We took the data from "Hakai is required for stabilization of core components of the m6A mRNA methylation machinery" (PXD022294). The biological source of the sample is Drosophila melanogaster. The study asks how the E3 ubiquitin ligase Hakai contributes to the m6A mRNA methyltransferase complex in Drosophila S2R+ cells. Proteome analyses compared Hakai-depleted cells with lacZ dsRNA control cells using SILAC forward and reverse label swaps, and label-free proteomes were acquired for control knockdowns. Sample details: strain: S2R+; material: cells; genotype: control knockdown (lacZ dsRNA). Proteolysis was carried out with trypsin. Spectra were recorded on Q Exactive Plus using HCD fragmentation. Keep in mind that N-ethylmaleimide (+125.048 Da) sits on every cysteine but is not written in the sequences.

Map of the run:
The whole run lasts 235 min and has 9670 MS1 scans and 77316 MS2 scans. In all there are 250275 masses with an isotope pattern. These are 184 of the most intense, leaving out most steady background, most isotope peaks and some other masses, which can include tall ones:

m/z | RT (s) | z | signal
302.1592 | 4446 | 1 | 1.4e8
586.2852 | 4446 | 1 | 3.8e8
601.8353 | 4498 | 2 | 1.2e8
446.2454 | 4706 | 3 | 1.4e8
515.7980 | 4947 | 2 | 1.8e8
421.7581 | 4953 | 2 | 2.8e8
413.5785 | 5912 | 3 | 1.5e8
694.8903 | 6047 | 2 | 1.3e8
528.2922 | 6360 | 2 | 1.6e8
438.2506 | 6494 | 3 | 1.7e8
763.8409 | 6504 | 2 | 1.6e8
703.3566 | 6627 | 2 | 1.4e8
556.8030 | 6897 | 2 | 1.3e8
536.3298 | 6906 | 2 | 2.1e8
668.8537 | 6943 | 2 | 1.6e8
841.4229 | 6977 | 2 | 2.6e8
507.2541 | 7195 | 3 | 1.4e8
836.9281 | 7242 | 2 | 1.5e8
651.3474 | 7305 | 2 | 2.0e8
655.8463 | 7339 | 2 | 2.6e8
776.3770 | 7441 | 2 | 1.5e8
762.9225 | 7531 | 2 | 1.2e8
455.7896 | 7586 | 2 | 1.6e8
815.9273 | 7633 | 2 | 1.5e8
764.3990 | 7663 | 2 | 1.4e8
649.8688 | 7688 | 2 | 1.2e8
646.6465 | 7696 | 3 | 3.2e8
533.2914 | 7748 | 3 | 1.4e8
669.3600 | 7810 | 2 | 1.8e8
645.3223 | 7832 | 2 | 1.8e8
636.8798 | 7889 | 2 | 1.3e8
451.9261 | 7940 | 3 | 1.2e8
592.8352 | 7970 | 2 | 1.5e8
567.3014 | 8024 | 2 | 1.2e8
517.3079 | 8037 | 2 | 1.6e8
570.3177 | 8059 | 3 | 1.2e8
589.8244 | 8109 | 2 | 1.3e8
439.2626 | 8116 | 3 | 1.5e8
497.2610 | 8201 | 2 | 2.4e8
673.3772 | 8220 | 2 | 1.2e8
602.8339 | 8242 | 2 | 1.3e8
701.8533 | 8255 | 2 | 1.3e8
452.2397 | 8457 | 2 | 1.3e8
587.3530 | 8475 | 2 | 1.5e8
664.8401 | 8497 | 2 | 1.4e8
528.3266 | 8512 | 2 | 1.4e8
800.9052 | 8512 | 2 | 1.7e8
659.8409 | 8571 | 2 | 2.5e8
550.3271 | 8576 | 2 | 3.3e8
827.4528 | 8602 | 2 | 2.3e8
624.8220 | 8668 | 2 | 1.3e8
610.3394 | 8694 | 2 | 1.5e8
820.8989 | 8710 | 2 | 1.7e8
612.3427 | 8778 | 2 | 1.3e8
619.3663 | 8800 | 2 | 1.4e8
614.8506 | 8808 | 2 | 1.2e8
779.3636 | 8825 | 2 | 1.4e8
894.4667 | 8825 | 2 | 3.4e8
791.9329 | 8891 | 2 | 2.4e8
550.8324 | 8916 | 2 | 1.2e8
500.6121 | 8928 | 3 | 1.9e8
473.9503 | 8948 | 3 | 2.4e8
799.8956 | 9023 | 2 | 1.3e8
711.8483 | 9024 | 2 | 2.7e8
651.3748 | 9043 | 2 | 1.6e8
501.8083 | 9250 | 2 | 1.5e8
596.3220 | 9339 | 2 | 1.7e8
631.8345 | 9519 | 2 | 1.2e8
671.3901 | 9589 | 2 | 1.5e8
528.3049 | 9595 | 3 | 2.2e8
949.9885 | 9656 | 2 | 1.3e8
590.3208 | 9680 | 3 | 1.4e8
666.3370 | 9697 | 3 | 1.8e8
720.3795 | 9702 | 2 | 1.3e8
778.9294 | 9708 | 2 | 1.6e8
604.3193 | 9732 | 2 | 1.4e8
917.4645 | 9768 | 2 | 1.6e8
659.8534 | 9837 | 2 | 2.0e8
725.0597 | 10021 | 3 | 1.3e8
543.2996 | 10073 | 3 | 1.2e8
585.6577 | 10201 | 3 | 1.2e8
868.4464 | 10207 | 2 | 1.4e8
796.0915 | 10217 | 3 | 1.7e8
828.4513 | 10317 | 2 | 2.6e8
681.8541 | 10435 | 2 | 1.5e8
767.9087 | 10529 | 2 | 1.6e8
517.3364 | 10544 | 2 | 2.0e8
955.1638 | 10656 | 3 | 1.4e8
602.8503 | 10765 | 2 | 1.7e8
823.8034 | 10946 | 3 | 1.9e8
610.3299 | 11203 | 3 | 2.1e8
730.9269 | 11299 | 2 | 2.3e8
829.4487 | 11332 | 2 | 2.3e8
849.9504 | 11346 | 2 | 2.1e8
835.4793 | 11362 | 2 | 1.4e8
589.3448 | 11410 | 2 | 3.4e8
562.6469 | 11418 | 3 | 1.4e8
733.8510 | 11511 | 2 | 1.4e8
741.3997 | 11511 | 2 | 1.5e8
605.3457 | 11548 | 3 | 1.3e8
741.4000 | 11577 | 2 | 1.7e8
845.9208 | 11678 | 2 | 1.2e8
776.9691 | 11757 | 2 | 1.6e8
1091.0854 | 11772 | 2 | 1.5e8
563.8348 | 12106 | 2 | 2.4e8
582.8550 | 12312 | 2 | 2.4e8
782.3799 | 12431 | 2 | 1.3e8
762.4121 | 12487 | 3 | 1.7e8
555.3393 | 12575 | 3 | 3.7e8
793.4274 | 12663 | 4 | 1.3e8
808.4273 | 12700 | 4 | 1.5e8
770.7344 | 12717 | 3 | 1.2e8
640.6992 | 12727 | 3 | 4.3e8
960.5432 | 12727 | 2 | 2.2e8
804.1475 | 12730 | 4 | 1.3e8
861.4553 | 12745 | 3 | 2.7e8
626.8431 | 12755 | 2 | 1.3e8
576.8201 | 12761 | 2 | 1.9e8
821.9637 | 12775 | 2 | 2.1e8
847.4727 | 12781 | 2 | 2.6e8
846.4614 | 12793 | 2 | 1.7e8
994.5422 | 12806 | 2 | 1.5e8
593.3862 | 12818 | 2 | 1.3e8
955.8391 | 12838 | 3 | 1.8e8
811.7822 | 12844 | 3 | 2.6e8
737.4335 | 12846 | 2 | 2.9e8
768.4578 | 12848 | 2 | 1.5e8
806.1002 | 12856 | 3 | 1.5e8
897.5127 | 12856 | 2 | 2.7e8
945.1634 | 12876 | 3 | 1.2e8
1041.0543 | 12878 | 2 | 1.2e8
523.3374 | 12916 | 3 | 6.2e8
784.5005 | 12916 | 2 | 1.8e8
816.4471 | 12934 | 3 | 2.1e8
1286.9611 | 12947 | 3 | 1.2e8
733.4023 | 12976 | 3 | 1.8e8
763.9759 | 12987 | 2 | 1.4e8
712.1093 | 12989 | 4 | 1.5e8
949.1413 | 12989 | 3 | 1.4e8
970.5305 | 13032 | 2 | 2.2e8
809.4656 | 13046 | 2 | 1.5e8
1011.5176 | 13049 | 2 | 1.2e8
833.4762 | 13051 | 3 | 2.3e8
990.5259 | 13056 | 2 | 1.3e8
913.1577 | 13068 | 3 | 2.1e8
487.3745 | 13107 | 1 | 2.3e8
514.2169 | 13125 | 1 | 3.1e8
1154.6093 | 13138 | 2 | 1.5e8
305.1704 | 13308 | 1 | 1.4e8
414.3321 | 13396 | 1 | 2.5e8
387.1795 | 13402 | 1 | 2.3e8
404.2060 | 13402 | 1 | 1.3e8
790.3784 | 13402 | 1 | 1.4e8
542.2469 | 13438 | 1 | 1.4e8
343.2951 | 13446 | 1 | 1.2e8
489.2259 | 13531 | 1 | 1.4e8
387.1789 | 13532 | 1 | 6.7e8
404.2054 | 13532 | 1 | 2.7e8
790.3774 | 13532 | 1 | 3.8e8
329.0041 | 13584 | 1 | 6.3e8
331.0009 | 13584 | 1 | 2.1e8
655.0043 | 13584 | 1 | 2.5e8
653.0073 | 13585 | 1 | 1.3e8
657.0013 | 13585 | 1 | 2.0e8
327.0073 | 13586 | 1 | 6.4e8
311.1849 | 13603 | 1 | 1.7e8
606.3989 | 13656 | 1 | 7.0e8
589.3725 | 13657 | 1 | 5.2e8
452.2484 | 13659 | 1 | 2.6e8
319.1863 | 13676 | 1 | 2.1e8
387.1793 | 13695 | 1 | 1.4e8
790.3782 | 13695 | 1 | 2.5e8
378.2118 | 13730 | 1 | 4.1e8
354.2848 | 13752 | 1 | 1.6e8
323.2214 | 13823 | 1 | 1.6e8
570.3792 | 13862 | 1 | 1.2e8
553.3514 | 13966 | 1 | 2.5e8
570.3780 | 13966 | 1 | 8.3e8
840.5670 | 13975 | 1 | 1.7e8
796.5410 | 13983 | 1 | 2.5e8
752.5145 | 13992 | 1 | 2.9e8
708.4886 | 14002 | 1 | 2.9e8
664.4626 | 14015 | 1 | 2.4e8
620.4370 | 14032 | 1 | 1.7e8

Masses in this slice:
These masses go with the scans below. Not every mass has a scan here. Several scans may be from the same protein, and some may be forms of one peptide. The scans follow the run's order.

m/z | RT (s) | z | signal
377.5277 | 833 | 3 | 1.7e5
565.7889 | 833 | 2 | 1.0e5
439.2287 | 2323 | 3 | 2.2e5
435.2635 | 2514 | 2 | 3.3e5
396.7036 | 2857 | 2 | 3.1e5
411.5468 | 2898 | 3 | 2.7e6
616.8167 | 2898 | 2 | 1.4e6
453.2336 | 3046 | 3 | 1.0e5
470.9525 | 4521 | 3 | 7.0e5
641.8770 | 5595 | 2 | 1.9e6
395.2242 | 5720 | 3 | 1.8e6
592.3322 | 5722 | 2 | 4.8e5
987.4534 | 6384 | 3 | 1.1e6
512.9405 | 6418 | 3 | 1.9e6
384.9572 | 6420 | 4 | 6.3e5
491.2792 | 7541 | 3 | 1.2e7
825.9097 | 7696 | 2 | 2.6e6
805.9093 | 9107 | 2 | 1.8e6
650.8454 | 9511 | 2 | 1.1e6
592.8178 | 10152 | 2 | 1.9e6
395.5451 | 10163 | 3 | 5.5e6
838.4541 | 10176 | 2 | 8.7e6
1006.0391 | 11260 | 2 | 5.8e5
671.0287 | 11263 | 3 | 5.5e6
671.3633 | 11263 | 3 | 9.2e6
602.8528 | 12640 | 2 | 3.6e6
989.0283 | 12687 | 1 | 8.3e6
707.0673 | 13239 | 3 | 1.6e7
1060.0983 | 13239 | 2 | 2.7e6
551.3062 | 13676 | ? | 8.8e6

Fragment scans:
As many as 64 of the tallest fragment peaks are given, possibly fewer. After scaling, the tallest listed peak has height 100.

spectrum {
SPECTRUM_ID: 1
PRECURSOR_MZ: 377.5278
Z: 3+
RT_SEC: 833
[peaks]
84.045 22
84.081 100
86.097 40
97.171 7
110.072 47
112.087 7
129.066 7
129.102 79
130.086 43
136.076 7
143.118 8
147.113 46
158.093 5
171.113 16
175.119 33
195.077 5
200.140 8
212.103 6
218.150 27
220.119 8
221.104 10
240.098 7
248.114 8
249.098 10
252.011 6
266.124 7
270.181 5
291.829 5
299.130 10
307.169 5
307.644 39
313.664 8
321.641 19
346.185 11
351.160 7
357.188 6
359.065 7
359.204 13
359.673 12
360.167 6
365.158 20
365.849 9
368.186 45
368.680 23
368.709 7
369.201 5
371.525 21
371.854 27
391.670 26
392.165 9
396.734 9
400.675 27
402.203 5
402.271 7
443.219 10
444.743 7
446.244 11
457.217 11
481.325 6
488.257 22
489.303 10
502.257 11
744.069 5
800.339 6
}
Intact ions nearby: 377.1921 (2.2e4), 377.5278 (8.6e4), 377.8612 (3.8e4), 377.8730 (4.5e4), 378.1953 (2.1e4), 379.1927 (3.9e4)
Assignments: 147.113 [y_1 +K] | 218.150 [y_2 +A] | 402.271 [y_4 +AL] | 489.303 [y_5 +S] | 446.244 [y_8++ +HQH] | 240.098 [b_2 +[Gln->pyro-Glu]-QQ] | 321.641 [b_5++ +HQH] | 365.158 [b_6++ +S] | 800.339 [b_7 +A] | 400.675 [b_7++] | 457.217 [b_8++ +L] | 129.102 [y_1-H2O] | 130.086 [y_1-NH3] | 200.140 [y_2-H2O] | 368.709 [y_7-H2O++] | 369.201 [y_7-NH3++] | 391.670 [b_7-H2O++] | 392.165 [b_7-NH3++] | 84.045 [a_1] | 212.103 [a_2] | 371.525 [precursor-H2O+++] | 371.854 [precursor-NH3+++] | 266.124 [int. QH] | 84.081 [K-NH3 immonium] | 86.097 [L/I immonium] | 110.072 [H immonium]
Suggested sequence: [Gln->pyro-Glu]-QQHQHSALAK (very strong, 99%)
From: Ubiquitin carboxyl-terminal hydrolase puf (puf, Q9VC56)

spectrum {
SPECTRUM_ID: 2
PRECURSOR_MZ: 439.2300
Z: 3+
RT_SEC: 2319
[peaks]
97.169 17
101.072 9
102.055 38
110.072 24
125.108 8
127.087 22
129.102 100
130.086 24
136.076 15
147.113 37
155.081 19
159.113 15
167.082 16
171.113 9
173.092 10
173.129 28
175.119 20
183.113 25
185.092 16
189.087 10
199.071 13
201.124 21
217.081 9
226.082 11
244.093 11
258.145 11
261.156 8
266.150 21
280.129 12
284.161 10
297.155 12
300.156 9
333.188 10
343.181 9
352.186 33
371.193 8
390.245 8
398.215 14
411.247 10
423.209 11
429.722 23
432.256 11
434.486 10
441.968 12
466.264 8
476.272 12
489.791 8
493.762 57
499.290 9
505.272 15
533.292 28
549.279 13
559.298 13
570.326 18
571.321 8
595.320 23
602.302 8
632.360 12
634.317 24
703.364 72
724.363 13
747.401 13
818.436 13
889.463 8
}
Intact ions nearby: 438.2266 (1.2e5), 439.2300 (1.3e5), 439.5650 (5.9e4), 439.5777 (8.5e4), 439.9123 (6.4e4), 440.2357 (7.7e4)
Assignments: 147.113 [y_1 +K] | 261.156 [y_2 +N] | 398.215 [y_3 +H] | 703.364 [y_6 +PAH] | 352.186 [y_6++] | 889.463 [y_8 +SV] | 493.762 [y_9++ +P] | 201.124 [b_2 +LS] | 129.102 [y_1-H2O] | 130.086 [y_1-NH3] | 549.279 [y_10-H2O++] | 183.113 [b_2-H2O] | 173.129 [a_2] | 266.150 [int. PSV-H2O] | 284.161 [int. PSV] | 102.055 [E immonium] | 110.072 [H immonium]
Suggested sequence: LSEPSVPAHHNK (very strong, 99%)
From: Ubiquitin carboxyl-terminal hydrolase puf (puf, Q9VC56)
Likely co-fragmented peptide: AKADIAIEDSKR/3 at m/z 439.58, with 175.119 [y_1] | 390.245 [y_3] | 499.290 [b_5] | 505.272 [y_4] | 570.326 [b_6] | 634.317 [y_5] | 747.401 [y_6] | 818.436 [y_7]

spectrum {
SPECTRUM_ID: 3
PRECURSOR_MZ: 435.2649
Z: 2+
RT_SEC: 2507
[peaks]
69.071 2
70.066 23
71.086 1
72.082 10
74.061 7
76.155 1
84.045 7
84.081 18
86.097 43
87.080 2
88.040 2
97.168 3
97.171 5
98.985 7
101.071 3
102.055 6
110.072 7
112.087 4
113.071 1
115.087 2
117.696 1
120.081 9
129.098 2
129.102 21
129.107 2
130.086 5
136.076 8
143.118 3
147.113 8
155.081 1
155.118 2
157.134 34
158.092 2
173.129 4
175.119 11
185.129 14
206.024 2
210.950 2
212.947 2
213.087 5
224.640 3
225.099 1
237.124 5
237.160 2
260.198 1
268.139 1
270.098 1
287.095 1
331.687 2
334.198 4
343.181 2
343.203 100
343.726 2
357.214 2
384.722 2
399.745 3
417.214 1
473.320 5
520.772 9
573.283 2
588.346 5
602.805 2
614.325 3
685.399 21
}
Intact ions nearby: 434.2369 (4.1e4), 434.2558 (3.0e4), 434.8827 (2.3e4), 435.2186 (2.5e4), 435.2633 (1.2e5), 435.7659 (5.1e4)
Assignments: 175.119 [y_1 +R] | 473.320 [y_4 +AVK] | 237.160 [y_4++] | 588.346 [y_5 +D] | 685.399 [y_6 +P] | 343.203 [y_6++] | 399.745 [y_7++ +L] | 185.129 [b_2 +AL] | 158.092 [y_1-NH3] | 334.198 [y_6-H2O++] | 157.134 [a_2] | 213.087 [int. PD] | 70.066 [P immonium] | 72.082 [V immonium] | 84.081 [K-NH3 immonium] | 86.097 [L/I immonium] | 88.040 [D immonium] | 112.087 [R-NH3 immonium]
Suggested sequence: ALPDAVKR (moderate, 65%); alternatively other (very weak, 35%)
From: Ubiquitin carboxyl-terminal hydrolase puf (puf, Q9VC56), if the peptide is right

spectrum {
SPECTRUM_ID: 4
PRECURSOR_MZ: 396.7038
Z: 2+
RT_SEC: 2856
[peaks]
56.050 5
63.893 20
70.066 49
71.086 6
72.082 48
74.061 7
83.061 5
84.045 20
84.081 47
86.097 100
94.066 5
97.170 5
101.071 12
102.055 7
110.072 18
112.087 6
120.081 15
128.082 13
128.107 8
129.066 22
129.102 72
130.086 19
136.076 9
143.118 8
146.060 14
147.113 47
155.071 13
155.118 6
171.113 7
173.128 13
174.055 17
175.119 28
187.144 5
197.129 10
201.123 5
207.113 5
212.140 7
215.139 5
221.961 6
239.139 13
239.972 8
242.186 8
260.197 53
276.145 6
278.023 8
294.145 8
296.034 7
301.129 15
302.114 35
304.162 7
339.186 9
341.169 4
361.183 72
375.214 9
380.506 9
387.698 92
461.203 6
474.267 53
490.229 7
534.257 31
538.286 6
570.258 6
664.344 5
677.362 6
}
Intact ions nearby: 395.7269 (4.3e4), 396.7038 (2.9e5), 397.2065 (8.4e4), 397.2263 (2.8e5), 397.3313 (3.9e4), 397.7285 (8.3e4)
Assignments: nothing assigned
Suggested sequence: not identified

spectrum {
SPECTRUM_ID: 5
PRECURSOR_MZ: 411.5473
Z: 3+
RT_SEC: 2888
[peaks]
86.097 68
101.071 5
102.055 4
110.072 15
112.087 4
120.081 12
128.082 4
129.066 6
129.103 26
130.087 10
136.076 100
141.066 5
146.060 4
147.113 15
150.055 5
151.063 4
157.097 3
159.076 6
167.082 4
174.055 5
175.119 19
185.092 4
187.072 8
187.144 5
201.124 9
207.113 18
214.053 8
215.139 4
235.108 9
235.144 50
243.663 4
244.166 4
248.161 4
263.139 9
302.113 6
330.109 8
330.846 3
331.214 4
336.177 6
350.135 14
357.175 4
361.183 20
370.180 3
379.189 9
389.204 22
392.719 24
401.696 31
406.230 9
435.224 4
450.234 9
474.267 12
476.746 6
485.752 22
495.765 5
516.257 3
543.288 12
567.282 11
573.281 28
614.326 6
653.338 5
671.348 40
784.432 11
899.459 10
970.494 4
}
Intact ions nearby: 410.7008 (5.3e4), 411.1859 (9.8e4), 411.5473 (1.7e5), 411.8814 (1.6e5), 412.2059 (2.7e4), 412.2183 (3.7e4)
Assignments: 147.113 [y_1 +K] | 248.161 [y_2 +T] | 406.230 [y_4 +GT] | 543.288 [y_5 +H] | 614.326 [y_6 +A] | 671.348 [y_7 +G] | 336.177 [y_7++] | 784.432 [y_8 +I] | 392.719 [y_8++] | 899.459 [y_9 +D] | 450.234 [y_9++] | 970.494 [y_10 +A] | 485.752 [y_10++] | 567.282 [y_11++ +Y] | 263.139 [b_2 +VY] | 129.103 [y_1-H2O] | 130.087 [y_1-NH3] | 389.204 [y_4-NH3] | 653.338 [y_7-H2O] | 476.746 [y_10-H2O++] | 235.144 [a_2] | 101.071 [int. GA-CO] | 129.066 [int. GA] | 141.066 [int. GT-H2O] | 159.076 [int. GT] | 187.072 [int. AD] | 207.113 [int. YA-CO] | 235.108 [int. YA] | 350.135 [int. YAD] | 357.175 [int. ADIG] | 86.097 [L/I immonium] | 110.072 [H immonium] | 136.076 [Y immonium]
Suggested sequence: VYADIGAHGTTK (very strong, 99%)
From: Ubiquitin carboxyl-terminal hydrolase puf (puf, Q9VC56)

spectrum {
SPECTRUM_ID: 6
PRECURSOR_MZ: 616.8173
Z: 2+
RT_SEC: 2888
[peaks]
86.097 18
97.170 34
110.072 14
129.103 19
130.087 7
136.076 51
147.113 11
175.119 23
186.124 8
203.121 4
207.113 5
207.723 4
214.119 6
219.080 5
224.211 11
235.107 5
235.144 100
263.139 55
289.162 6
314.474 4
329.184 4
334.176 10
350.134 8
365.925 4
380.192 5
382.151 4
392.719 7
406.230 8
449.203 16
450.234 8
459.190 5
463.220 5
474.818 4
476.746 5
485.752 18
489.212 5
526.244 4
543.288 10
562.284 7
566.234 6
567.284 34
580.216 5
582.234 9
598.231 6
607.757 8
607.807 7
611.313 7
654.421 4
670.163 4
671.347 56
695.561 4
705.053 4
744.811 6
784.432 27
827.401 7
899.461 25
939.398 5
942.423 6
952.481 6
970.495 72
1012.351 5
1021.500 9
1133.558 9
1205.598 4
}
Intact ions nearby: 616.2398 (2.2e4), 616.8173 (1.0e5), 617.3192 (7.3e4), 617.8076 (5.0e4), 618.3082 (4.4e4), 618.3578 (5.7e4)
The same neutral mass as scan 5, in a different charge state and at about the same time. The peaks in common include that scan's y_7, y_8, y_8++, y_9, y_9++, y_10, y_10++ and y_11++.
Assignments: 147.113 [y_1 +K] | 406.230 [y_4 +GTT] | 543.288 [y_5 +H] | 671.347 [y_7 +GA] | 784.432 [y_8 +I] | 392.719 [y_8++] | 899.461 [y_9 +D] | 450.234 [y_9++] | 970.495 [y_10 +A] | 485.752 [y_10++] | 1133.558 [y_11 +Y] | 567.284 [y_11++] | 263.139 [b_2 +VY] | 334.176 [b_3 +A] | 449.203 [b_4 +D] | 562.284 [b_5 +I] | 827.401 [b_8 +GAH] | 129.103 [y_1-H2O] | 130.087 [y_1-NH3] | 952.481 [y_10-H2O] | 476.746 [y_10-H2O++] | 235.144 [a_2] | 607.807 [precursor-H2O++] | 207.113 [int. YA-CO] | 235.107 [int. YA] | 350.134 [int. YAD] | 463.220 [int. YADI] | 86.097 [L/I immonium] | 110.072 [H immonium] | 136.076 [Y immonium]
Suggested sequence: VYADIGAHGTTK (very strong, 99%)
From: Ubiquitin carboxyl-terminal hydrolase puf (puf, Q9VC56)

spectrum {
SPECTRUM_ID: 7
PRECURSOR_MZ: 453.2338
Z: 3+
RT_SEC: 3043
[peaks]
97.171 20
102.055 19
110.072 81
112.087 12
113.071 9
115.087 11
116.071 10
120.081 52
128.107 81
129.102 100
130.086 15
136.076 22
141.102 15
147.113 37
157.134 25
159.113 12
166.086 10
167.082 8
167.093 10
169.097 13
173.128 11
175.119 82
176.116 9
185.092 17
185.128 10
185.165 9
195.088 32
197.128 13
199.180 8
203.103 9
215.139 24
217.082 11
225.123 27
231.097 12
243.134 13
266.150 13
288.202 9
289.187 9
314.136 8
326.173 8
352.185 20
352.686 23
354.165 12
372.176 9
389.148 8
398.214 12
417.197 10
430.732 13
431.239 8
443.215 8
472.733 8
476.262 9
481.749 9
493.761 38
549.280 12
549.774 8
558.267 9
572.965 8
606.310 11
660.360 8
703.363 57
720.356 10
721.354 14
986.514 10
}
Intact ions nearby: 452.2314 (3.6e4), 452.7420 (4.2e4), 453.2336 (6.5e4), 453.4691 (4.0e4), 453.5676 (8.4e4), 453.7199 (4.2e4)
Relative to scan 2, this peptide measures about 42.01 Da heavier. The peaks in common include scan 2's y_1, y_3, y_6, y_6++ and y_9++. Moved by the same mass: scan 2's b_2 to 243.134.
Assignments: 147.113 [y_1 +K] | 398.214 [y_3 +HN] | 606.310 [y_5 +AH] | 703.363 [y_6 +P] | 352.185 [y_6++] | 986.514 [y_9 +PSV] | 493.761 [y_9++] | 243.134 [b_2 +[Acetyl]-LS] | 372.176 [b_3 +E] | 129.102 [y_1-H2O] | 130.086 [y_1-NH3] | 549.774 [y_10-NH3++] | 225.123 [b_2-H2O] | 354.165 [b_3-H2O] | 128.107 [a_1] | 215.139 [a_2] | 314.136 [int. SEP] | 443.215 [int. PAHH] | 102.055 [E immonium] | 110.072 [H immonium]
Suggested sequence: [Acetyl]-LSEPSVPAHHNK (strong, 85%); alternatively other (very weak, 15%)
From: Ubiquitin carboxyl-terminal hydrolase puf (puf, Q9VC56)

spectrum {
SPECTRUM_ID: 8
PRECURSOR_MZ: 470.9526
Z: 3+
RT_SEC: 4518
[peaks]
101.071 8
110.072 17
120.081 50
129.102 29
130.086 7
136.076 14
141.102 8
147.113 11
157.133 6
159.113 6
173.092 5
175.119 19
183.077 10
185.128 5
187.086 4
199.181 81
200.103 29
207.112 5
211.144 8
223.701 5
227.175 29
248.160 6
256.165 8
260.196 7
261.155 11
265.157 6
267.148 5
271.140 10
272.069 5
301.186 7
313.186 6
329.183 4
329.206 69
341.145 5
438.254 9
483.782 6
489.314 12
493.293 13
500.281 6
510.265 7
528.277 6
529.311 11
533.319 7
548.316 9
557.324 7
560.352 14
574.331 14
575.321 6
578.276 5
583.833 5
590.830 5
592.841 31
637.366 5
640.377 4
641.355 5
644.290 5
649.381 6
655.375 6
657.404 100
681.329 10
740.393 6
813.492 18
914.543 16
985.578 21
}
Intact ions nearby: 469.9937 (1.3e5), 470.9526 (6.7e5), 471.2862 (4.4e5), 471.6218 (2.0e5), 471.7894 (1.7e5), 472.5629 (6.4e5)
Assignments: 147.113 [y_1 +K] | 489.314 [y_4 +SVR] | 560.352 [y_5 +A] | 657.404 [y_6 +P] | 329.206 [y_6++] | 813.492 [y_8 +GV] | 914.543 [y_9 +T] | 985.578 [y_10 +A] | 493.293 [y_10++] | 557.324 [y_11++ +Q] | 592.841 [y_12++ +A] | 649.381 [y_13++ +I] | 227.175 [b_2 +II] | 655.375 [b_7] | 129.102 [y_1-H2O] | 130.086 [y_1-NH3] | 640.377 [y_6-NH3] | 548.316 [y_11-H2O++] | 583.833 [y_12-H2O++] | 637.366 [b_7-H2O] | 199.181 [a_2] | 157.133 [int. IA-CO] | 173.092 [int. AT] | 185.128 [int. IA] | 200.103 [int. AQ] | 271.140 [int. AQA] | 313.186 [int. IAQ] | 329.183 [int. ATGV] | 101.071 [Q immonium]
Suggested sequence: IIAQATGVPASVRK (very strong, 99%)
From: Ubiquitin carboxyl-terminal hydrolase puf (puf, Q9VC56)

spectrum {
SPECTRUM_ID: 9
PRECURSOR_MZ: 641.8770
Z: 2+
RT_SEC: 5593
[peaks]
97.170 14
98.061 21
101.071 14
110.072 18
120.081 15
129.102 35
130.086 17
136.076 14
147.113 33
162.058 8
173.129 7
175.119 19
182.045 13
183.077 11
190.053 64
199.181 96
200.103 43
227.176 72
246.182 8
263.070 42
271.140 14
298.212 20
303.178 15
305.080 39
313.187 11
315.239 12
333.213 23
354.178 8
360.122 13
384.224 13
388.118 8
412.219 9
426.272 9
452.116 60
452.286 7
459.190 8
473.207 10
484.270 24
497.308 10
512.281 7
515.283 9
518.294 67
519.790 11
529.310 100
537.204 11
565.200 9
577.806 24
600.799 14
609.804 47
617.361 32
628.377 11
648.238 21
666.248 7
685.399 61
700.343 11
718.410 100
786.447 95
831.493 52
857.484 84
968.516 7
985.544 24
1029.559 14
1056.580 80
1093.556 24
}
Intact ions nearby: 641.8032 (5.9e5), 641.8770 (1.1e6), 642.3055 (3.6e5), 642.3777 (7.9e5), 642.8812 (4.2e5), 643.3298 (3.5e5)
Compared with scan 8, this peptide measures about 128.10 Da lighter. Recurring here: scan 8's b_2. Shifted by that mass: that scan's y_6 to 529.310 (y_5 here), y_8 to 685.399 (y_7 here), y_9 to 786.447 (y_8 here), y_10 to 857.484 (y_9 here).
Assignments: 175.119 [y_1 +R] | 529.310 [y_5] | 628.377 [y_6 +V] | 685.399 [y_7 +G] | 786.447 [y_8 +T] | 857.484 [y_9 +A] | 985.544 [y_10 +Q] | 1056.580 [y_11 +A] | 227.176 [b_2 +II] | 298.212 [b_3 +A] | 426.272 [b_4 +Q] | 497.308 [b_5 +A] | 512.281 [y_5-NH3] | 968.516 [y_10-NH3] | 484.270 [y_10-H2O++] | 519.790 [y_11-H2O++] | 199.181 [a_2] | 200.103 [int. AQ] | 271.140 [int. AQA] | 313.187 [int. IAQ] | 384.224 [int. IAQA] | 101.071 [Q immonium]
Suggested sequence: IIAQATGVPASVR (very strong, 99%)
From: Ubiquitin carboxyl-terminal hydrolase puf (puf, Q9VC56)

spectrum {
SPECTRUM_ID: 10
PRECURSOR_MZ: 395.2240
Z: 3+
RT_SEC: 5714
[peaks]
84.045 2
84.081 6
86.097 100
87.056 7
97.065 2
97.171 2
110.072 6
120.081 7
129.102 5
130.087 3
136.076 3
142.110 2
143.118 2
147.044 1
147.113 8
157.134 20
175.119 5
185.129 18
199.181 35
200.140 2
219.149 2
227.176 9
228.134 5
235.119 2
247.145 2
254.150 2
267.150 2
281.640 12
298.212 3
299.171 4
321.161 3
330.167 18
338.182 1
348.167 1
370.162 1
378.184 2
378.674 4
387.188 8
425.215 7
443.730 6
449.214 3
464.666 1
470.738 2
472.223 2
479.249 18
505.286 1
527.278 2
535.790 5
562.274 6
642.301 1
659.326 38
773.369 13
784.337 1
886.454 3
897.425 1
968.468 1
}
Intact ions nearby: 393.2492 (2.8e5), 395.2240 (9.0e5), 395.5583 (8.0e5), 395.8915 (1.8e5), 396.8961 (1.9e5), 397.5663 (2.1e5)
Assignments: 175.119 [y_1 +R] | 338.182 [y_2 +Y] | 425.215 [y_3 +S] | 562.274 [y_4 +H] | 281.640 [y_4++] | 659.326 [y_5 +P] | 330.167 [y_5++] | 773.369 [y_6 +N] | 387.188 [y_6++] | 886.454 [y_7 +L] | 443.730 [y_7++] | 479.249 [y_8++ +A] | 535.790 [y_9++ +L] | 227.176 [b_2 +LL] | 298.212 [b_3 +A] | 642.301 [y_5-NH3] | 378.184 [y_6-H2O++] | 378.674 [y_6-NH3++] | 470.738 [y_8-NH3++] | 527.278 [y_9-NH3++] | 199.181 [a_2] | 157.134 [int. LA-CO] | 185.129 [int. LA] | 200.140 [int. LN-CO] | 228.134 [int. LN] | 235.119 [int. PH] | 299.171 [int. ALN] | 86.097 [L/I immonium] | 87.056 [N immonium] | 110.072 [H immonium] | 136.076 [Y immonium]
Suggested sequence: LLALNPHSYR (very strong, 99%)
From: Ubiquitin carboxyl-terminal hydrolase puf (puf, Q9VC56)

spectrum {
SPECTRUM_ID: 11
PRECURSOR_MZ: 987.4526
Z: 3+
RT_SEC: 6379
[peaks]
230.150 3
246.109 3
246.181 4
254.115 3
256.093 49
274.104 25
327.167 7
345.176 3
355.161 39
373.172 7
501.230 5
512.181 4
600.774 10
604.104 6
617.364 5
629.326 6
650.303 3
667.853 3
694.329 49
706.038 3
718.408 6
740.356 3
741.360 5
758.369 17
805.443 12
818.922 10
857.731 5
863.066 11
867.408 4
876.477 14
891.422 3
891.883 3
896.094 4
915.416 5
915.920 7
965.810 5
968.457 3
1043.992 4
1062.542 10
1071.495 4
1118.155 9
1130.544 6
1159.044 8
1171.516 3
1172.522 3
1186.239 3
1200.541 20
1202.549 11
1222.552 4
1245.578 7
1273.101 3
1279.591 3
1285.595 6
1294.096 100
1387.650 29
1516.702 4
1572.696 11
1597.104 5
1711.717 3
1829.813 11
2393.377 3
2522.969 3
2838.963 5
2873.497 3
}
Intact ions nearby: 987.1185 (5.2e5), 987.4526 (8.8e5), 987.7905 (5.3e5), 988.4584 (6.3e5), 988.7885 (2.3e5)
Assignments: 246.181 [y_2 +VK] | 230.150 [y_5++ +AAA] | 617.364 [y_7 +SA] | 718.408 [y_8 +T] | 805.443 [y_9 +S] | 876.477 [y_10 +A] | 1062.542 [y_12 +GE] | 1387.650 [y_14 +PC] | 694.329 [y_14++] | 1516.702 [y_15 +E] | 1829.813 [y_18 +PSE] | 915.416 [y_18++] | 1043.992 [y_20++ +KE] | 1245.578 [y_25++] | 1294.096 [y_26++ +P] | 896.094 [y_27+++ +V] | 274.104 [b_3 +DAS] | 373.172 [b_4 +V] | 1130.544 [b_12] | 1572.696 [b_16] | 1285.595 [y_26-NH3++] | 256.093 [b_3-H2O] | 355.161 [b_4-H2O] | 246.109 [a_3] | 345.176 [a_4] | 501.230 [int. PSSGAT] | 512.181 [int. EPCG] | 915.920 [y_18++ isotope]
Suggested sequence: DASVPSSGATKEPSEEPCGEASTSAAAAVK at M+1 (strong, 90%)
From: Ubiquitin carboxyl-terminal hydrolase puf (puf, Q9VC56)

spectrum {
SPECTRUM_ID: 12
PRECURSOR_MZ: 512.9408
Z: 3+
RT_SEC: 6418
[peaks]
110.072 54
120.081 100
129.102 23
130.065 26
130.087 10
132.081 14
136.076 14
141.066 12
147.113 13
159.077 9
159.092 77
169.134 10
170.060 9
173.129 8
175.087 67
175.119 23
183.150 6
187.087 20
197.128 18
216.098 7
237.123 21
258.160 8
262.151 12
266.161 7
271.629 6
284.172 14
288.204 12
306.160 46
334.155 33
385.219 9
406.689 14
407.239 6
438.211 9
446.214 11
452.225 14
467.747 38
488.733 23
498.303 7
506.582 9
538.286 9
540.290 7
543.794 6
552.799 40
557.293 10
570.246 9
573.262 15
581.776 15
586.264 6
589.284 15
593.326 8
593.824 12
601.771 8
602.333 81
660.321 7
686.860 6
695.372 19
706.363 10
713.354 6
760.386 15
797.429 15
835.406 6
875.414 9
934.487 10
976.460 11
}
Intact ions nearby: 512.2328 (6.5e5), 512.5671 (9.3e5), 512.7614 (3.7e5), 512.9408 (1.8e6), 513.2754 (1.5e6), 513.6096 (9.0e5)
Assignments: 147.113 [y_1 +K] | 284.172 [y_2 +H] | 385.219 [y_3 +T] | 498.303 [y_4 +L] | 797.429 [y_7 +NNA] | 934.487 [y_8 +H] | 467.747 [y_8++] | 552.799 [y_10++ +GI] | 602.333 [y_11++ +V] | 695.372 [y_12++ +W] | 334.155 [b_2 +FW] | 129.102 [y_1-H2O] | 130.087 [y_1-NH3] | 266.161 [y_2-H2O] | 543.794 [y_10-H2O++] | 593.326 [y_11-H2O++] | 593.824 [y_11-NH3++] | 306.160 [a_2] | 407.239 [int. VGIH] | 110.072 [H immonium] | 120.081 [F immonium] | 159.092 [W immonium]
Suggested sequence: FWVGIHNNALTHK (very strong, 99%)
From: Ubiquitin carboxyl-terminal hydrolase puf (puf, Q9VC56)

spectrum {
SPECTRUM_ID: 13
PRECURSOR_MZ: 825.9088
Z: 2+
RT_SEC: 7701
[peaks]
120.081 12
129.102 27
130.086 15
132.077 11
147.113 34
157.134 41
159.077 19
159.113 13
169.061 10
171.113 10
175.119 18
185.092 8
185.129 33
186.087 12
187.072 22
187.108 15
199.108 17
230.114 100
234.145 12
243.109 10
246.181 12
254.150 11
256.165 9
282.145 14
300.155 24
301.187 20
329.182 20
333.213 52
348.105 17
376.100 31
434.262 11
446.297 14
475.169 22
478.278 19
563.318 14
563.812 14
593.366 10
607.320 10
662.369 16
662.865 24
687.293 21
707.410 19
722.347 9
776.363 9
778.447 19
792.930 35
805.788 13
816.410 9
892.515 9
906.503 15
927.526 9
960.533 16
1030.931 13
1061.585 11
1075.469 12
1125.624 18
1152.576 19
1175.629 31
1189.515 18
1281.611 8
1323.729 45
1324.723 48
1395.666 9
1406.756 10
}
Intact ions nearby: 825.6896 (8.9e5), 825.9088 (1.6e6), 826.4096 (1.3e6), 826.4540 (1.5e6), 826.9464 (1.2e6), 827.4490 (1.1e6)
Assignments: 147.113 [y_1 +K] | 246.181 [y_2 +V] | 960.533 [y_9] | 1061.585 [y_10 +T] | 1175.629 [y_11 +N] | 376.100 [b_2 +M[Oxidation]C] | 475.169 [b_3 +V] | 129.102 [y_1-H2O] | 130.086 [y_1-NH3] | 348.105 [a_2]
Suggested sequence: M[Oxidation]CVNTGTLNDTLVK at M+1 (strong, 90%)
From: Ubiquitin carboxyl-terminal hydrolase puf (puf, Q9VC56)

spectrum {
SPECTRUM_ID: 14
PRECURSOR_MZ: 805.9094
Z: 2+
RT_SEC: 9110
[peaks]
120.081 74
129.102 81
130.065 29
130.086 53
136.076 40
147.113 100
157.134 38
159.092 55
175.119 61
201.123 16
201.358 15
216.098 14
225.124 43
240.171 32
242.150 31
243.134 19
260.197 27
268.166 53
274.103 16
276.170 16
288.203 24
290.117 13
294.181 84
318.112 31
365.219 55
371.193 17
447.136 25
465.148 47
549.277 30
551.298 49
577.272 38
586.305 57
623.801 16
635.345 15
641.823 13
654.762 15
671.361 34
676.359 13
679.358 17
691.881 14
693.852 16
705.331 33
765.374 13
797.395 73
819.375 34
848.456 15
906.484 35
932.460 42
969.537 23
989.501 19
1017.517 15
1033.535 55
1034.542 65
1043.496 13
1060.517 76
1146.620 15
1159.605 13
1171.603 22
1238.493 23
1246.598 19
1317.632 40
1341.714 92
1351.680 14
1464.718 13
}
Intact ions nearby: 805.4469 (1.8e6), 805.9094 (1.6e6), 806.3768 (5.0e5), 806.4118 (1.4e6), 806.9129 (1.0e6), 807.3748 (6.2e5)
Assignments: 147.113 [y_1 +K] | 294.181 [y_2 +F] | 365.219 [y_3 +A] | 551.298 [y_4 +W] | 679.358 [y_5 +Q] | 906.484 [y_7 +NL] | 1034.542 [y_8 +Q] | 1171.603 [y_9 +H] | 586.305 [y_9++] | 693.852 [y_11++ +SQ] | 225.124 [b_2 +[Gln->pyro-Glu]-QL] | 577.272 [b_5 +SQH] | 705.331 [b_6 +Q] | 819.375 [b_7 +N] | 932.460 [b_8 +L] | 1060.517 [b_9 +Q] | 1246.598 [b_10 +W] | 623.801 [b_10++] | 1317.632 [b_11 +A] | 129.102 [y_1-H2O] | 130.086 [y_1-NH3] | 276.170 [y_2-H2O] | 1017.517 [y_8-NH3] | 641.823 [y_10-NH3++] | 1043.496 [b_9-NH3] | 549.277 [a_5] | 797.395 [precursor-NH3++] | 201.123 [int. LS] | 216.098 [int. SQ] | 242.150 [int. LQ] | 120.081 [F immonium] | 159.092 [W immonium]
Suggested sequence: [Gln->pyro-Glu]-QLSQHQNLQWAFK (very strong, 99%)
From: Ubiquitin carboxyl-terminal hydrolase puf (puf, Q9VC56)

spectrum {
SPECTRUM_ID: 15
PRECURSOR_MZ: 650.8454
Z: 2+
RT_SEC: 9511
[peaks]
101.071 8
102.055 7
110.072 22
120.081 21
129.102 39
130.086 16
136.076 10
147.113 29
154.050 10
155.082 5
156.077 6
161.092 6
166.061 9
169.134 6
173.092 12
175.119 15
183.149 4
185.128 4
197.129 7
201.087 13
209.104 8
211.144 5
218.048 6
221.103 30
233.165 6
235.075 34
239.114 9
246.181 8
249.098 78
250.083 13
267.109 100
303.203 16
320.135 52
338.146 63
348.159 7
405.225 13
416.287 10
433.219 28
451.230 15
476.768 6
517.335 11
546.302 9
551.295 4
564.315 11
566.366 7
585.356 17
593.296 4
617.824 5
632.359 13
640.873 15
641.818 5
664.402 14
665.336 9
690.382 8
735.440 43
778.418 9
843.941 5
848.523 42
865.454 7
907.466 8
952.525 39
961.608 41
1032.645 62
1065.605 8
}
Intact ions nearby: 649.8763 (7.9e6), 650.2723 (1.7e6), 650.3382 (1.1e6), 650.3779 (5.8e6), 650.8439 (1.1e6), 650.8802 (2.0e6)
Assignments: nothing assigned
Suggested sequence: no reliable match

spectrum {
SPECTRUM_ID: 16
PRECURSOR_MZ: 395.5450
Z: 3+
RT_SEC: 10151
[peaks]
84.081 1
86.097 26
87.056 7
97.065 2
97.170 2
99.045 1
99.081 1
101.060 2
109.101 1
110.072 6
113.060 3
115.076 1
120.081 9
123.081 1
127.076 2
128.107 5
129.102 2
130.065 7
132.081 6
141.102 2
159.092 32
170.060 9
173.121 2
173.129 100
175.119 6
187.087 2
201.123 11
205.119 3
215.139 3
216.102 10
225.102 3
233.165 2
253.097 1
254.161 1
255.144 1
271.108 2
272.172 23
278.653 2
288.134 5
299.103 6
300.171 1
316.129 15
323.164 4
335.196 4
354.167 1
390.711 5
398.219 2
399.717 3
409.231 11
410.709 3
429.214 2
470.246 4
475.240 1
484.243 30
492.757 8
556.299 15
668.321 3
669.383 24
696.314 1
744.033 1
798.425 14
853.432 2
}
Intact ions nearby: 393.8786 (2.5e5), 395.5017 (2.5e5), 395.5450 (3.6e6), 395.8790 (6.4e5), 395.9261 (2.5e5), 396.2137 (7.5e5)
Assignments: 175.119 [y_1 +R] | 272.172 [y_2 +P] | 409.231 [y_3 +H] | 205.119 [y_3++] | 556.299 [y_4 +F] | 278.653 [y_4++] | 669.383 [y_5 +L] | 335.196 [y_5++] | 798.425 [y_6 +E] | 399.717 [y_6++] | 492.757 [y_7++ +W] | 201.123 [b_2 +SL] | 254.161 [y_2-H2O] | 255.144 [y_2-NH3] | 390.711 [y_6-H2O++] | 484.243 [y_7-NH3++] | 173.129 [a_2] | 288.134 [int. WE-CO] | 300.171 [int. LW] | 316.129 [int. WE] | 398.219 [int. LFH] | 429.214 [int. LWE] | 86.097 [L/I immonium] | 110.072 [H immonium] | 120.081 [F immonium] | 159.092 [W immonium]
Suggested sequence: SLWELFHPR (very strong, 99%)
From: Ubiquitin carboxyl-terminal hydrolase puf (puf, Q9VC56)

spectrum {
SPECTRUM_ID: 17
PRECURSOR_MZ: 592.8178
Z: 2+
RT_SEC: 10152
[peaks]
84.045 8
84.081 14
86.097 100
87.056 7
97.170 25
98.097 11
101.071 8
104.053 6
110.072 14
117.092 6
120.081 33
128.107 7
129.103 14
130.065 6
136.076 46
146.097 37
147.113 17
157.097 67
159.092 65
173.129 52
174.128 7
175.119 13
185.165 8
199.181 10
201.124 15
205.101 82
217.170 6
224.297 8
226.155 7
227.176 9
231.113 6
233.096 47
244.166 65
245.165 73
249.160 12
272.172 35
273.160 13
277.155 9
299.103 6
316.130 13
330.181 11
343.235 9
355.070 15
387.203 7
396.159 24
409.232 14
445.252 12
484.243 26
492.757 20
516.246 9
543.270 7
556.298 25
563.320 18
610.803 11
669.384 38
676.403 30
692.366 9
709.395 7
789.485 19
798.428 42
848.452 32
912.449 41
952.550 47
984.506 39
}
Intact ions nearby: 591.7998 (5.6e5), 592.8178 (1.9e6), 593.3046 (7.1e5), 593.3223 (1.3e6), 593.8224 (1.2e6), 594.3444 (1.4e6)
The same neutral mass as scan 16, in a different charge state and at about the same time. Recurring here: scan 16's b_2, y_1, y_2, y_3, y_4, y_5, y_6 and y_7++.
Assignments: 175.119 [y_1 +R] | 272.172 [y_2 +P] | 409.232 [y_3 +H] | 556.298 [y_4 +F] | 669.384 [y_5 +L] | 798.428 [y_6 +E] | 984.506 [y_7 +W] | 492.757 [y_7++] | 201.124 [b_2 +SL] | 387.203 [b_3 +W] | 516.246 [b_4 +E] | 484.243 [y_7-NH3++] | 173.129 [a_2] | 84.045 [E-H2O immonium] | 86.097 [L/I immonium] | 110.072 [H immonium] | 120.081 [F immonium] | 159.092 [W immonium]
Suggested sequence: SLWELFHPR (strong, 90%)
From: Ubiquitin carboxyl-terminal hydrolase puf (puf, Q9VC56)

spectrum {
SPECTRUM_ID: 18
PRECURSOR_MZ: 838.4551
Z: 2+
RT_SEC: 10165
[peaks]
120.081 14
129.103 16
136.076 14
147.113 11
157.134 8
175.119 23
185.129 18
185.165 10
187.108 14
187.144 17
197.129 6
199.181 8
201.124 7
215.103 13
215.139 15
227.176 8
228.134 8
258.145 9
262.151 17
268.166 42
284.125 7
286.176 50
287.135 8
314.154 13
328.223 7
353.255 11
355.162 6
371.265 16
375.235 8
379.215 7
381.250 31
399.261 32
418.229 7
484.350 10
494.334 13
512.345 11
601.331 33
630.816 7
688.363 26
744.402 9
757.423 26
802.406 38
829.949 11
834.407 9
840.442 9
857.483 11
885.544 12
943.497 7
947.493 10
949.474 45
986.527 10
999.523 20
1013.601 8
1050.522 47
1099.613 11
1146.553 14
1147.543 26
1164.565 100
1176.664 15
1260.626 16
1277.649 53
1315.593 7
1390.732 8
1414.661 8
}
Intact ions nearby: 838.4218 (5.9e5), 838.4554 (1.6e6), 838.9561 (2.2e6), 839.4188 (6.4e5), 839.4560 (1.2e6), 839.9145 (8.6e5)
Assignments: 175.119 [y_1 +R] | 262.151 [y_2 +S] | 375.235 [y_3 +I] | 601.331 [y_5 +PE] | 688.363 [y_6 +S] | 802.406 [y_7 +N] | 949.474 [y_8 +F] | 1050.522 [y_9 +T] | 1164.565 [y_10 +N] | 1277.649 [y_11 +L] | 1390.732 [y_12 +L] | 185.129 [b_2 +LA] | 286.176 [b_3 +T] | 399.261 [b_4 +L] | 512.345 [b_5 +L] | 1146.553 [y_10-H2O] | 1147.543 [y_10-NH3] | 1260.626 [y_11-NH3] | 630.816 [y_11-NH3++] | 268.166 [b_3-H2O] | 381.250 [b_4-H2O] | 494.334 [b_5-H2O] | 857.483 [b_8-NH3] | 157.134 [a_2] | 371.265 [a_4] | 484.350 [a_5] | 829.949 [precursor-NH3++] | 187.144 [int. TL-CO] | 197.129 [int. TL-H2O] | 199.181 [int. LL-CO] | 201.124 [int. IS] | 215.139 [int. TL] | 227.176 [int. LL] | 228.134 [int. LN] | 328.223 [int. TLL] | 120.081 [F immonium]
Suggested sequence: LATLLNTFNSPEISR (very strong, 99%)
From: Ubiquitin carboxyl-terminal hydrolase puf (puf, Q9VC56)

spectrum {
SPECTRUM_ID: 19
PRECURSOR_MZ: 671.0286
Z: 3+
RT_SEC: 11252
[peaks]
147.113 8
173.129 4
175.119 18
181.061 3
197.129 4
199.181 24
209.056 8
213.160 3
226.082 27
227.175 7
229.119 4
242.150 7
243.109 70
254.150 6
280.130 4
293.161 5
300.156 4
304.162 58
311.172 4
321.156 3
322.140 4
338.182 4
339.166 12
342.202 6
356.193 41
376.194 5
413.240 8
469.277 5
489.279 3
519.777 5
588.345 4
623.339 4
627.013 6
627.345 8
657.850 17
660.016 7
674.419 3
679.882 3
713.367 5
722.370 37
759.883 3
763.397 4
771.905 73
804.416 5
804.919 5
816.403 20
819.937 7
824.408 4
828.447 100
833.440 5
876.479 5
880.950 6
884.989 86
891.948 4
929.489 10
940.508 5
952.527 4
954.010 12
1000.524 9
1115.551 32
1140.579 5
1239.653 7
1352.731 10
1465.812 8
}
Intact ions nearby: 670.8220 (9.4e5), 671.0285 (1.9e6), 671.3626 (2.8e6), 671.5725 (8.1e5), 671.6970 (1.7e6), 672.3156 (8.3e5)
Assignments: 175.119 [y_1 +R] | 304.162 [y_2 +E] | 519.777 [y_8++] | 657.850 [y_10++ +YL] | 722.370 [y_11++ +E] | 771.905 [y_12++ +V] | 828.447 [y_13++ +L] | 884.989 [y_14++ +L] | 243.109 [b_2 +NQ] | 356.193 [b_3 +L] | 469.277 [b_4 +L] | 713.367 [y_11-H2O++] | 763.397 [y_12-NH3++] | 819.937 [y_13-NH3++] | 876.479 [y_14-NH3++] | 940.508 [y_15-NH3++] | 226.082 [b_2-NH3] | 338.182 [b_3-H2O] | 339.166 [b_3-NH3] | 199.181 [int. LL-CO] | 213.160 [int. LV] | 227.175 [int. LL] | 229.119 [int. VE] | 242.150 [int. QL] | 342.202 [int. LVE]
Suggested sequence: NQLLVEYLHNVLRDER (very strong, 99%)
From: Ubiquitin carboxyl-terminal hydrolase puf (puf, Q9VC56)

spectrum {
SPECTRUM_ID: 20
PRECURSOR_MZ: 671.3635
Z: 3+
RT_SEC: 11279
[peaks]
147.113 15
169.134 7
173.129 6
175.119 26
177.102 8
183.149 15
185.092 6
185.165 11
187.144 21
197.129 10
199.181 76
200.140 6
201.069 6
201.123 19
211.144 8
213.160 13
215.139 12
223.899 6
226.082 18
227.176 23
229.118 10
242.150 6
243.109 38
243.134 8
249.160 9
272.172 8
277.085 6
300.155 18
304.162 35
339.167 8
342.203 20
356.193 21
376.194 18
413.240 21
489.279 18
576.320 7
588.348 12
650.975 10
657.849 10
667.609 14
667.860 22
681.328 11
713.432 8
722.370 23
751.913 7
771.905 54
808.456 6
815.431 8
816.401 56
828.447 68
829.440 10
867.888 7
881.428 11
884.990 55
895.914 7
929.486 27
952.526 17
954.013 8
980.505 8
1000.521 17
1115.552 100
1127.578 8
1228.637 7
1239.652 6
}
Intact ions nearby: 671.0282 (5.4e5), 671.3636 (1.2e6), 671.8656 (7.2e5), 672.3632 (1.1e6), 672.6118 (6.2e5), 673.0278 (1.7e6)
Assignments: 175.119 [y_1 +R] | 304.162 [y_2 +E] | 576.320 [y_9++] | 657.849 [y_10++ +Y] | 722.370 [y_11++ +E] | 771.905 [y_12++ +V] | 828.447 [y_13++ +L] | 884.990 [y_14++ +L] | 243.109 [b_2 +NQ] | 356.193 [b_3 +L] | 226.082 [b_2-NH3] | 339.167 [b_3-NH3] | 342.203 [int. LVE]
Suggested sequence: NQLLVEYLHNVLRDER at M+1 (very strong, 99%)
From: Ubiquitin carboxyl-terminal hydrolase puf (puf, Q9VC56)

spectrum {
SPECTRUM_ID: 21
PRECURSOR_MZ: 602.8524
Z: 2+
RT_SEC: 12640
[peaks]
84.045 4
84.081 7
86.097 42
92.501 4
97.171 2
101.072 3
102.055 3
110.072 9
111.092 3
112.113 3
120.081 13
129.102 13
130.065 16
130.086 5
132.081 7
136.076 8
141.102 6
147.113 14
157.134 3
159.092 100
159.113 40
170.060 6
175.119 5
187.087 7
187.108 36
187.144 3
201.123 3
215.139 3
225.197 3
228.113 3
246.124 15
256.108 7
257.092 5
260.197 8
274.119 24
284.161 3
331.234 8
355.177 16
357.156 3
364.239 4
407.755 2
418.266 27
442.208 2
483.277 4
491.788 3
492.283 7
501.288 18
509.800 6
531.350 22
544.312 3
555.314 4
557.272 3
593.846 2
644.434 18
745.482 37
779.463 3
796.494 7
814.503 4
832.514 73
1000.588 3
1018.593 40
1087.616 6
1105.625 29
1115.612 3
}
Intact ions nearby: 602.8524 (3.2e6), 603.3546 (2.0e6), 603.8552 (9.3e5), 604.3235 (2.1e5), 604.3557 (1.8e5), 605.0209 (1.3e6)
Assignments: 147.113 [y_1 +K] | 260.197 [y_2 +L] | 331.234 [y_3 +A] | 418.266 [y_4 +S] | 531.350 [y_5 +I] | 644.434 [y_6 +L] | 745.482 [y_7 +T] | 832.514 [y_8 +S] | 1018.593 [y_9 +W] | 509.800 [y_9++] | 1105.625 [y_10 +S] | 187.108 [b_2 +VS] | 129.102 [y_1-H2O] | 130.086 [y_1-NH3] | 364.239 [y_7-H2O++] | 814.503 [y_8-H2O] | 407.755 [y_8-H2O++] | 1000.588 [y_9-H2O] | 501.288 [y_9-NH3++] | 1087.616 [y_10-H2O] | 544.312 [y_10-H2O++] | 355.177 [b_3-H2O] | 442.208 [b_4-H2O] | 159.113 [a_2] | 593.846 [precursor-H2O++] | 187.144 [int. TL-CO] | 201.123 [int. IS] | 215.139 [int. TL] | 246.124 [int. SW-CO] | 256.108 [int. SW-H2O] | 274.119 [int. SW] | 84.081 [K-NH3 immonium] | 86.097 [L/I immonium] | 159.092 [W immonium]
Suggested sequence: VSWSTLISALK (very strong, 99%)
From: Ubiquitin carboxyl-terminal hydrolase puf (puf, Q9VC56)

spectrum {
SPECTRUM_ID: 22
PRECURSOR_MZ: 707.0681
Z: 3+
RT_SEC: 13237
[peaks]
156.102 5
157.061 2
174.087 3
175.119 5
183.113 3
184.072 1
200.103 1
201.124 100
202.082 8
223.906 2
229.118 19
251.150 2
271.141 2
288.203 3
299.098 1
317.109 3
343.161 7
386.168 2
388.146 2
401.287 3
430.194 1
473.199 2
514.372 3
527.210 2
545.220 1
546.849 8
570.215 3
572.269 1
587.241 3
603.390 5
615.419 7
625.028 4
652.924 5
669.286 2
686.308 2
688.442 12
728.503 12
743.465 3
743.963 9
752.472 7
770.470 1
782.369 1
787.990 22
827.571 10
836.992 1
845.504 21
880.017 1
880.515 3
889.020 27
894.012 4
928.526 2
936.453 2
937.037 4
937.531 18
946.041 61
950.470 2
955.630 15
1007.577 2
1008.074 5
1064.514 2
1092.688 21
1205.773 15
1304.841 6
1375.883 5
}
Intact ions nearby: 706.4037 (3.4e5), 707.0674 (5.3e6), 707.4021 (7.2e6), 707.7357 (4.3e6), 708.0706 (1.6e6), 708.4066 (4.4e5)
Assignments: 175.119 [y_1 +R] | 288.203 [y_2 +L] | 401.287 [y_3 +L] | 514.372 [y_4 +L] | 615.419 [y_5 +T] | 728.503 [y_6 +I] | 827.571 [y_7 +V] | 955.630 [y_8 +Q] | 1092.688 [y_9 +H] | 546.849 [y_9++] | 1205.773 [y_10 +L] | 603.390 [y_10++] | 1304.841 [y_11 +V] | 652.924 [y_11++] | 1375.883 [y_12 +A] | 688.442 [y_12++] | 752.472 [y_13++ +Q] | 787.990 [y_14++ +A] | 845.504 [y_15++ +D] | 889.020 [y_16++ +S] | 946.041 [y_17++ +N] | 229.118 [b_2 +DI] | 343.161 [b_3 +N] | 430.194 [b_4 +S] | 545.220 [b_5 +D] | 743.465 [y_13-H2O++] | 743.963 [y_13-NH3++] | 836.992 [y_15-NH3++] | 880.017 [y_16-H2O++] | 880.515 [y_16-NH3++] | 937.037 [y_17-H2O++] | 937.531 [y_17-NH3++] | 527.210 [b_5-H2O] | 201.124 [a_2] | 174.087 [int. NS-CO] | 184.072 [int. NS-H2O] | 200.103 [int. AQ] | 202.082 [int. NS] | 251.150 [int. LH] | 271.141 [int. AQA] | 299.098 [int. NSD-H2O] | 317.109 [int. NSD] | 386.168 [int. DAQA] | 388.146 [int. NSDA]
Suggested sequence: DINSDAQAVLHQVITLLLR (very strong, 99%)
From: Ubiquitin carboxyl-terminal hydrolase puf (puf, Q9VC56)

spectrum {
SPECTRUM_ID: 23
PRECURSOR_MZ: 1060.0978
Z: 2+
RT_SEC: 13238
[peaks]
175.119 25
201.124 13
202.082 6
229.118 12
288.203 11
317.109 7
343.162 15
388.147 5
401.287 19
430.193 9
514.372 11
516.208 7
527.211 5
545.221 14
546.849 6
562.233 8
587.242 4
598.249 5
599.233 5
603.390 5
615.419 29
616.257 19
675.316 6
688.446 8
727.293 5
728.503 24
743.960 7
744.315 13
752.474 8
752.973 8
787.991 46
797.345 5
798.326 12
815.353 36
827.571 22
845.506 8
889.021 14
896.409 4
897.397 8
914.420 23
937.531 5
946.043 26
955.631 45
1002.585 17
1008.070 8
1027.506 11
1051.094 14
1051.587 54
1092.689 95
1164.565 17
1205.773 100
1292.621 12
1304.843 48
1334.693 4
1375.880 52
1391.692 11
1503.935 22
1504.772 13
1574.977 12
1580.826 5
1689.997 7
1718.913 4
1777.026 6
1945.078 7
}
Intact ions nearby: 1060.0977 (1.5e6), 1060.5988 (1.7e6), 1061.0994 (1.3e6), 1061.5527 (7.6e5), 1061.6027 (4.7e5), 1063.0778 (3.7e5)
The same neutral mass as scan 22, at another charge and at about the same time. The peaks in common include that scan's y_11, y_12, y_12++, y_13++, y_14++, y_15++, y_16++ and y_17++.
Assignments: 175.119 [y_1 +R] | 288.203 [y_2 +L] | 401.287 [y_3 +L] | 514.372 [y_4 +L] | 615.419 [y_5 +T] | 728.503 [y_6 +I] | 827.571 [y_7 +V] | 955.631 [y_8 +Q] | 1092.689 [y_9 +H] | 546.849 [y_9++] | 1205.773 [y_10 +L] | 603.390 [y_10++] | 1304.843 [y_11 +V] | 1375.880 [y_12 +A] | 688.446 [y_12++] | 1503.935 [y_13 +Q] | 752.474 [y_13++] | 1574.977 [y_14 +A] | 787.991 [y_14++] | 1689.997 [y_15 +D] | 845.506 [y_15++] | 1777.026 [y_16 +S] | 889.021 [y_16++] | 946.043 [y_17++ +N] | 1002.585 [y_18++ +I] | 229.118 [b_2 +DI] | 343.162 [b_3 +N] | 430.193 [b_4 +S] | 545.221 [b_5 +D] | 616.257 [b_6 +A] | 744.315 [b_7 +Q] | 815.353 [b_8 +A] | 914.420 [b_9 +V] | 1027.506 [b_10 +L] | 1164.565 [b_11 +H] | 1292.621 [b_12 +Q] | 1391.692 [b_13 +V] | 1504.772 [b_14 +I] | 1718.913 [b_16 +TL] | 1945.078 [b_18 +LL] | 743.960 [y_13-NH3++] | 937.531 [y_17-NH3++] | 527.211 [b_5-H2O] | 598.249 [b_6-H2O] | 599.233 [b_6-NH3] | 727.293 [b_7-NH3] | 797.345 [b_8-H2O] | 798.326 [b_8-NH3] | 896.409 [b_9-H2O] | 897.397 [b_9-NH3] | 201.124 [a_2] | 1051.094 [precursor-H2O++] | 1051.587 [precursor-NH3++] | 202.082 [int. NS] | 317.109 [int. NSD] | 388.147 [int. NSDA] | 752.973 [y_13++ isotope]
Suggested sequence: DINSDAQAVLHQVITLLLR (very strong, 99%)
From: Ubiquitin carboxyl-terminal hydrolase puf (puf, Q9VC56)

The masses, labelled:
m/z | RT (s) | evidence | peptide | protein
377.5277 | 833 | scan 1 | [Gln->pyro-Glu]-QQHQHSALAK | puf
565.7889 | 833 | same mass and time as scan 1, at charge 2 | [Gln->pyro-Glu]-QQHQHSALAK | puf
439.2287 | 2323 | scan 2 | LSEPSVPAHHNK | puf
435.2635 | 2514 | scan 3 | ALPDAVKR (uncertain) | puf, if the peptide is right
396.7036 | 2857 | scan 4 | no label | -
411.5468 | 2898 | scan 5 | VYADIGAHGTTK | puf
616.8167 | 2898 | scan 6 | VYADIGAHGTTK | puf
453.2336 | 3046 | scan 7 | [Acetyl]-LSEPSVPAHHNK | puf
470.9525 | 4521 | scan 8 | IIAQATGVPASVRK | puf
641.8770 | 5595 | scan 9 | IIAQATGVPASVR | puf
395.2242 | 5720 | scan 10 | LLALNPHSYR | puf
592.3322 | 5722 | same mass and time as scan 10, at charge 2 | LLALNPHSYR | puf
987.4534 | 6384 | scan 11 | DASVPSSGATKEPSEEPCGEASTSAAAAVK at M+1 | puf
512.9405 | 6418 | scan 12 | FWVGIHNNALTHK | puf
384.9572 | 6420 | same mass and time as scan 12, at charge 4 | FWVGIHNNALTHK | puf
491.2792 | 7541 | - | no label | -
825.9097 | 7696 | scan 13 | M[Oxidation]CVNTGTLNDTLVK at M+1 | puf
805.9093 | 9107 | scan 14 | [Gln->pyro-Glu]-QLSQHQNLQWAFK | puf
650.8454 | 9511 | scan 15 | no label | -
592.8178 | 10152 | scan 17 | SLWELFHPR | puf
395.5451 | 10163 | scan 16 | SLWELFHPR | puf
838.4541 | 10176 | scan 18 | LATLLNTFNSPEISR | puf
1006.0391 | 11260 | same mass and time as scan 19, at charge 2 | NQLLVEYLHNVLRDER | puf
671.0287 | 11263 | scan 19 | NQLLVEYLHNVLRDER | puf
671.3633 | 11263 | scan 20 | NQLLVEYLHNVLRDER at M+1 | puf
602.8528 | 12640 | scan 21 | VSWSTLISALK | puf
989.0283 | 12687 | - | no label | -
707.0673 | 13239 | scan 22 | DINSDAQAVLHQVITLLLR | puf
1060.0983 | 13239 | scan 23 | DINSDAQAVLHQVITLLLR | puf
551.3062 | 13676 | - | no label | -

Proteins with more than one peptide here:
- Scans 1, 2, 5, 6, 7, 8, 9, 10, 11, 12, 13, 14, 16, 17, 18, 19, 20, 21, 22 and 23: 15 peptides of Ubiquitin carboxyl-terminal hydrolase puf (puf, Q9VC56). These scans cover residues 2983-3011, 3018-3029, 3056-3076, 3149-3161, 3218-3228, 3367-3376, 3385-3399, 3509-3522, 3542-3554, 3562-3577, 3631-3644 and 3799-3828 of its 3912 residues. Scan 3 may belong here too.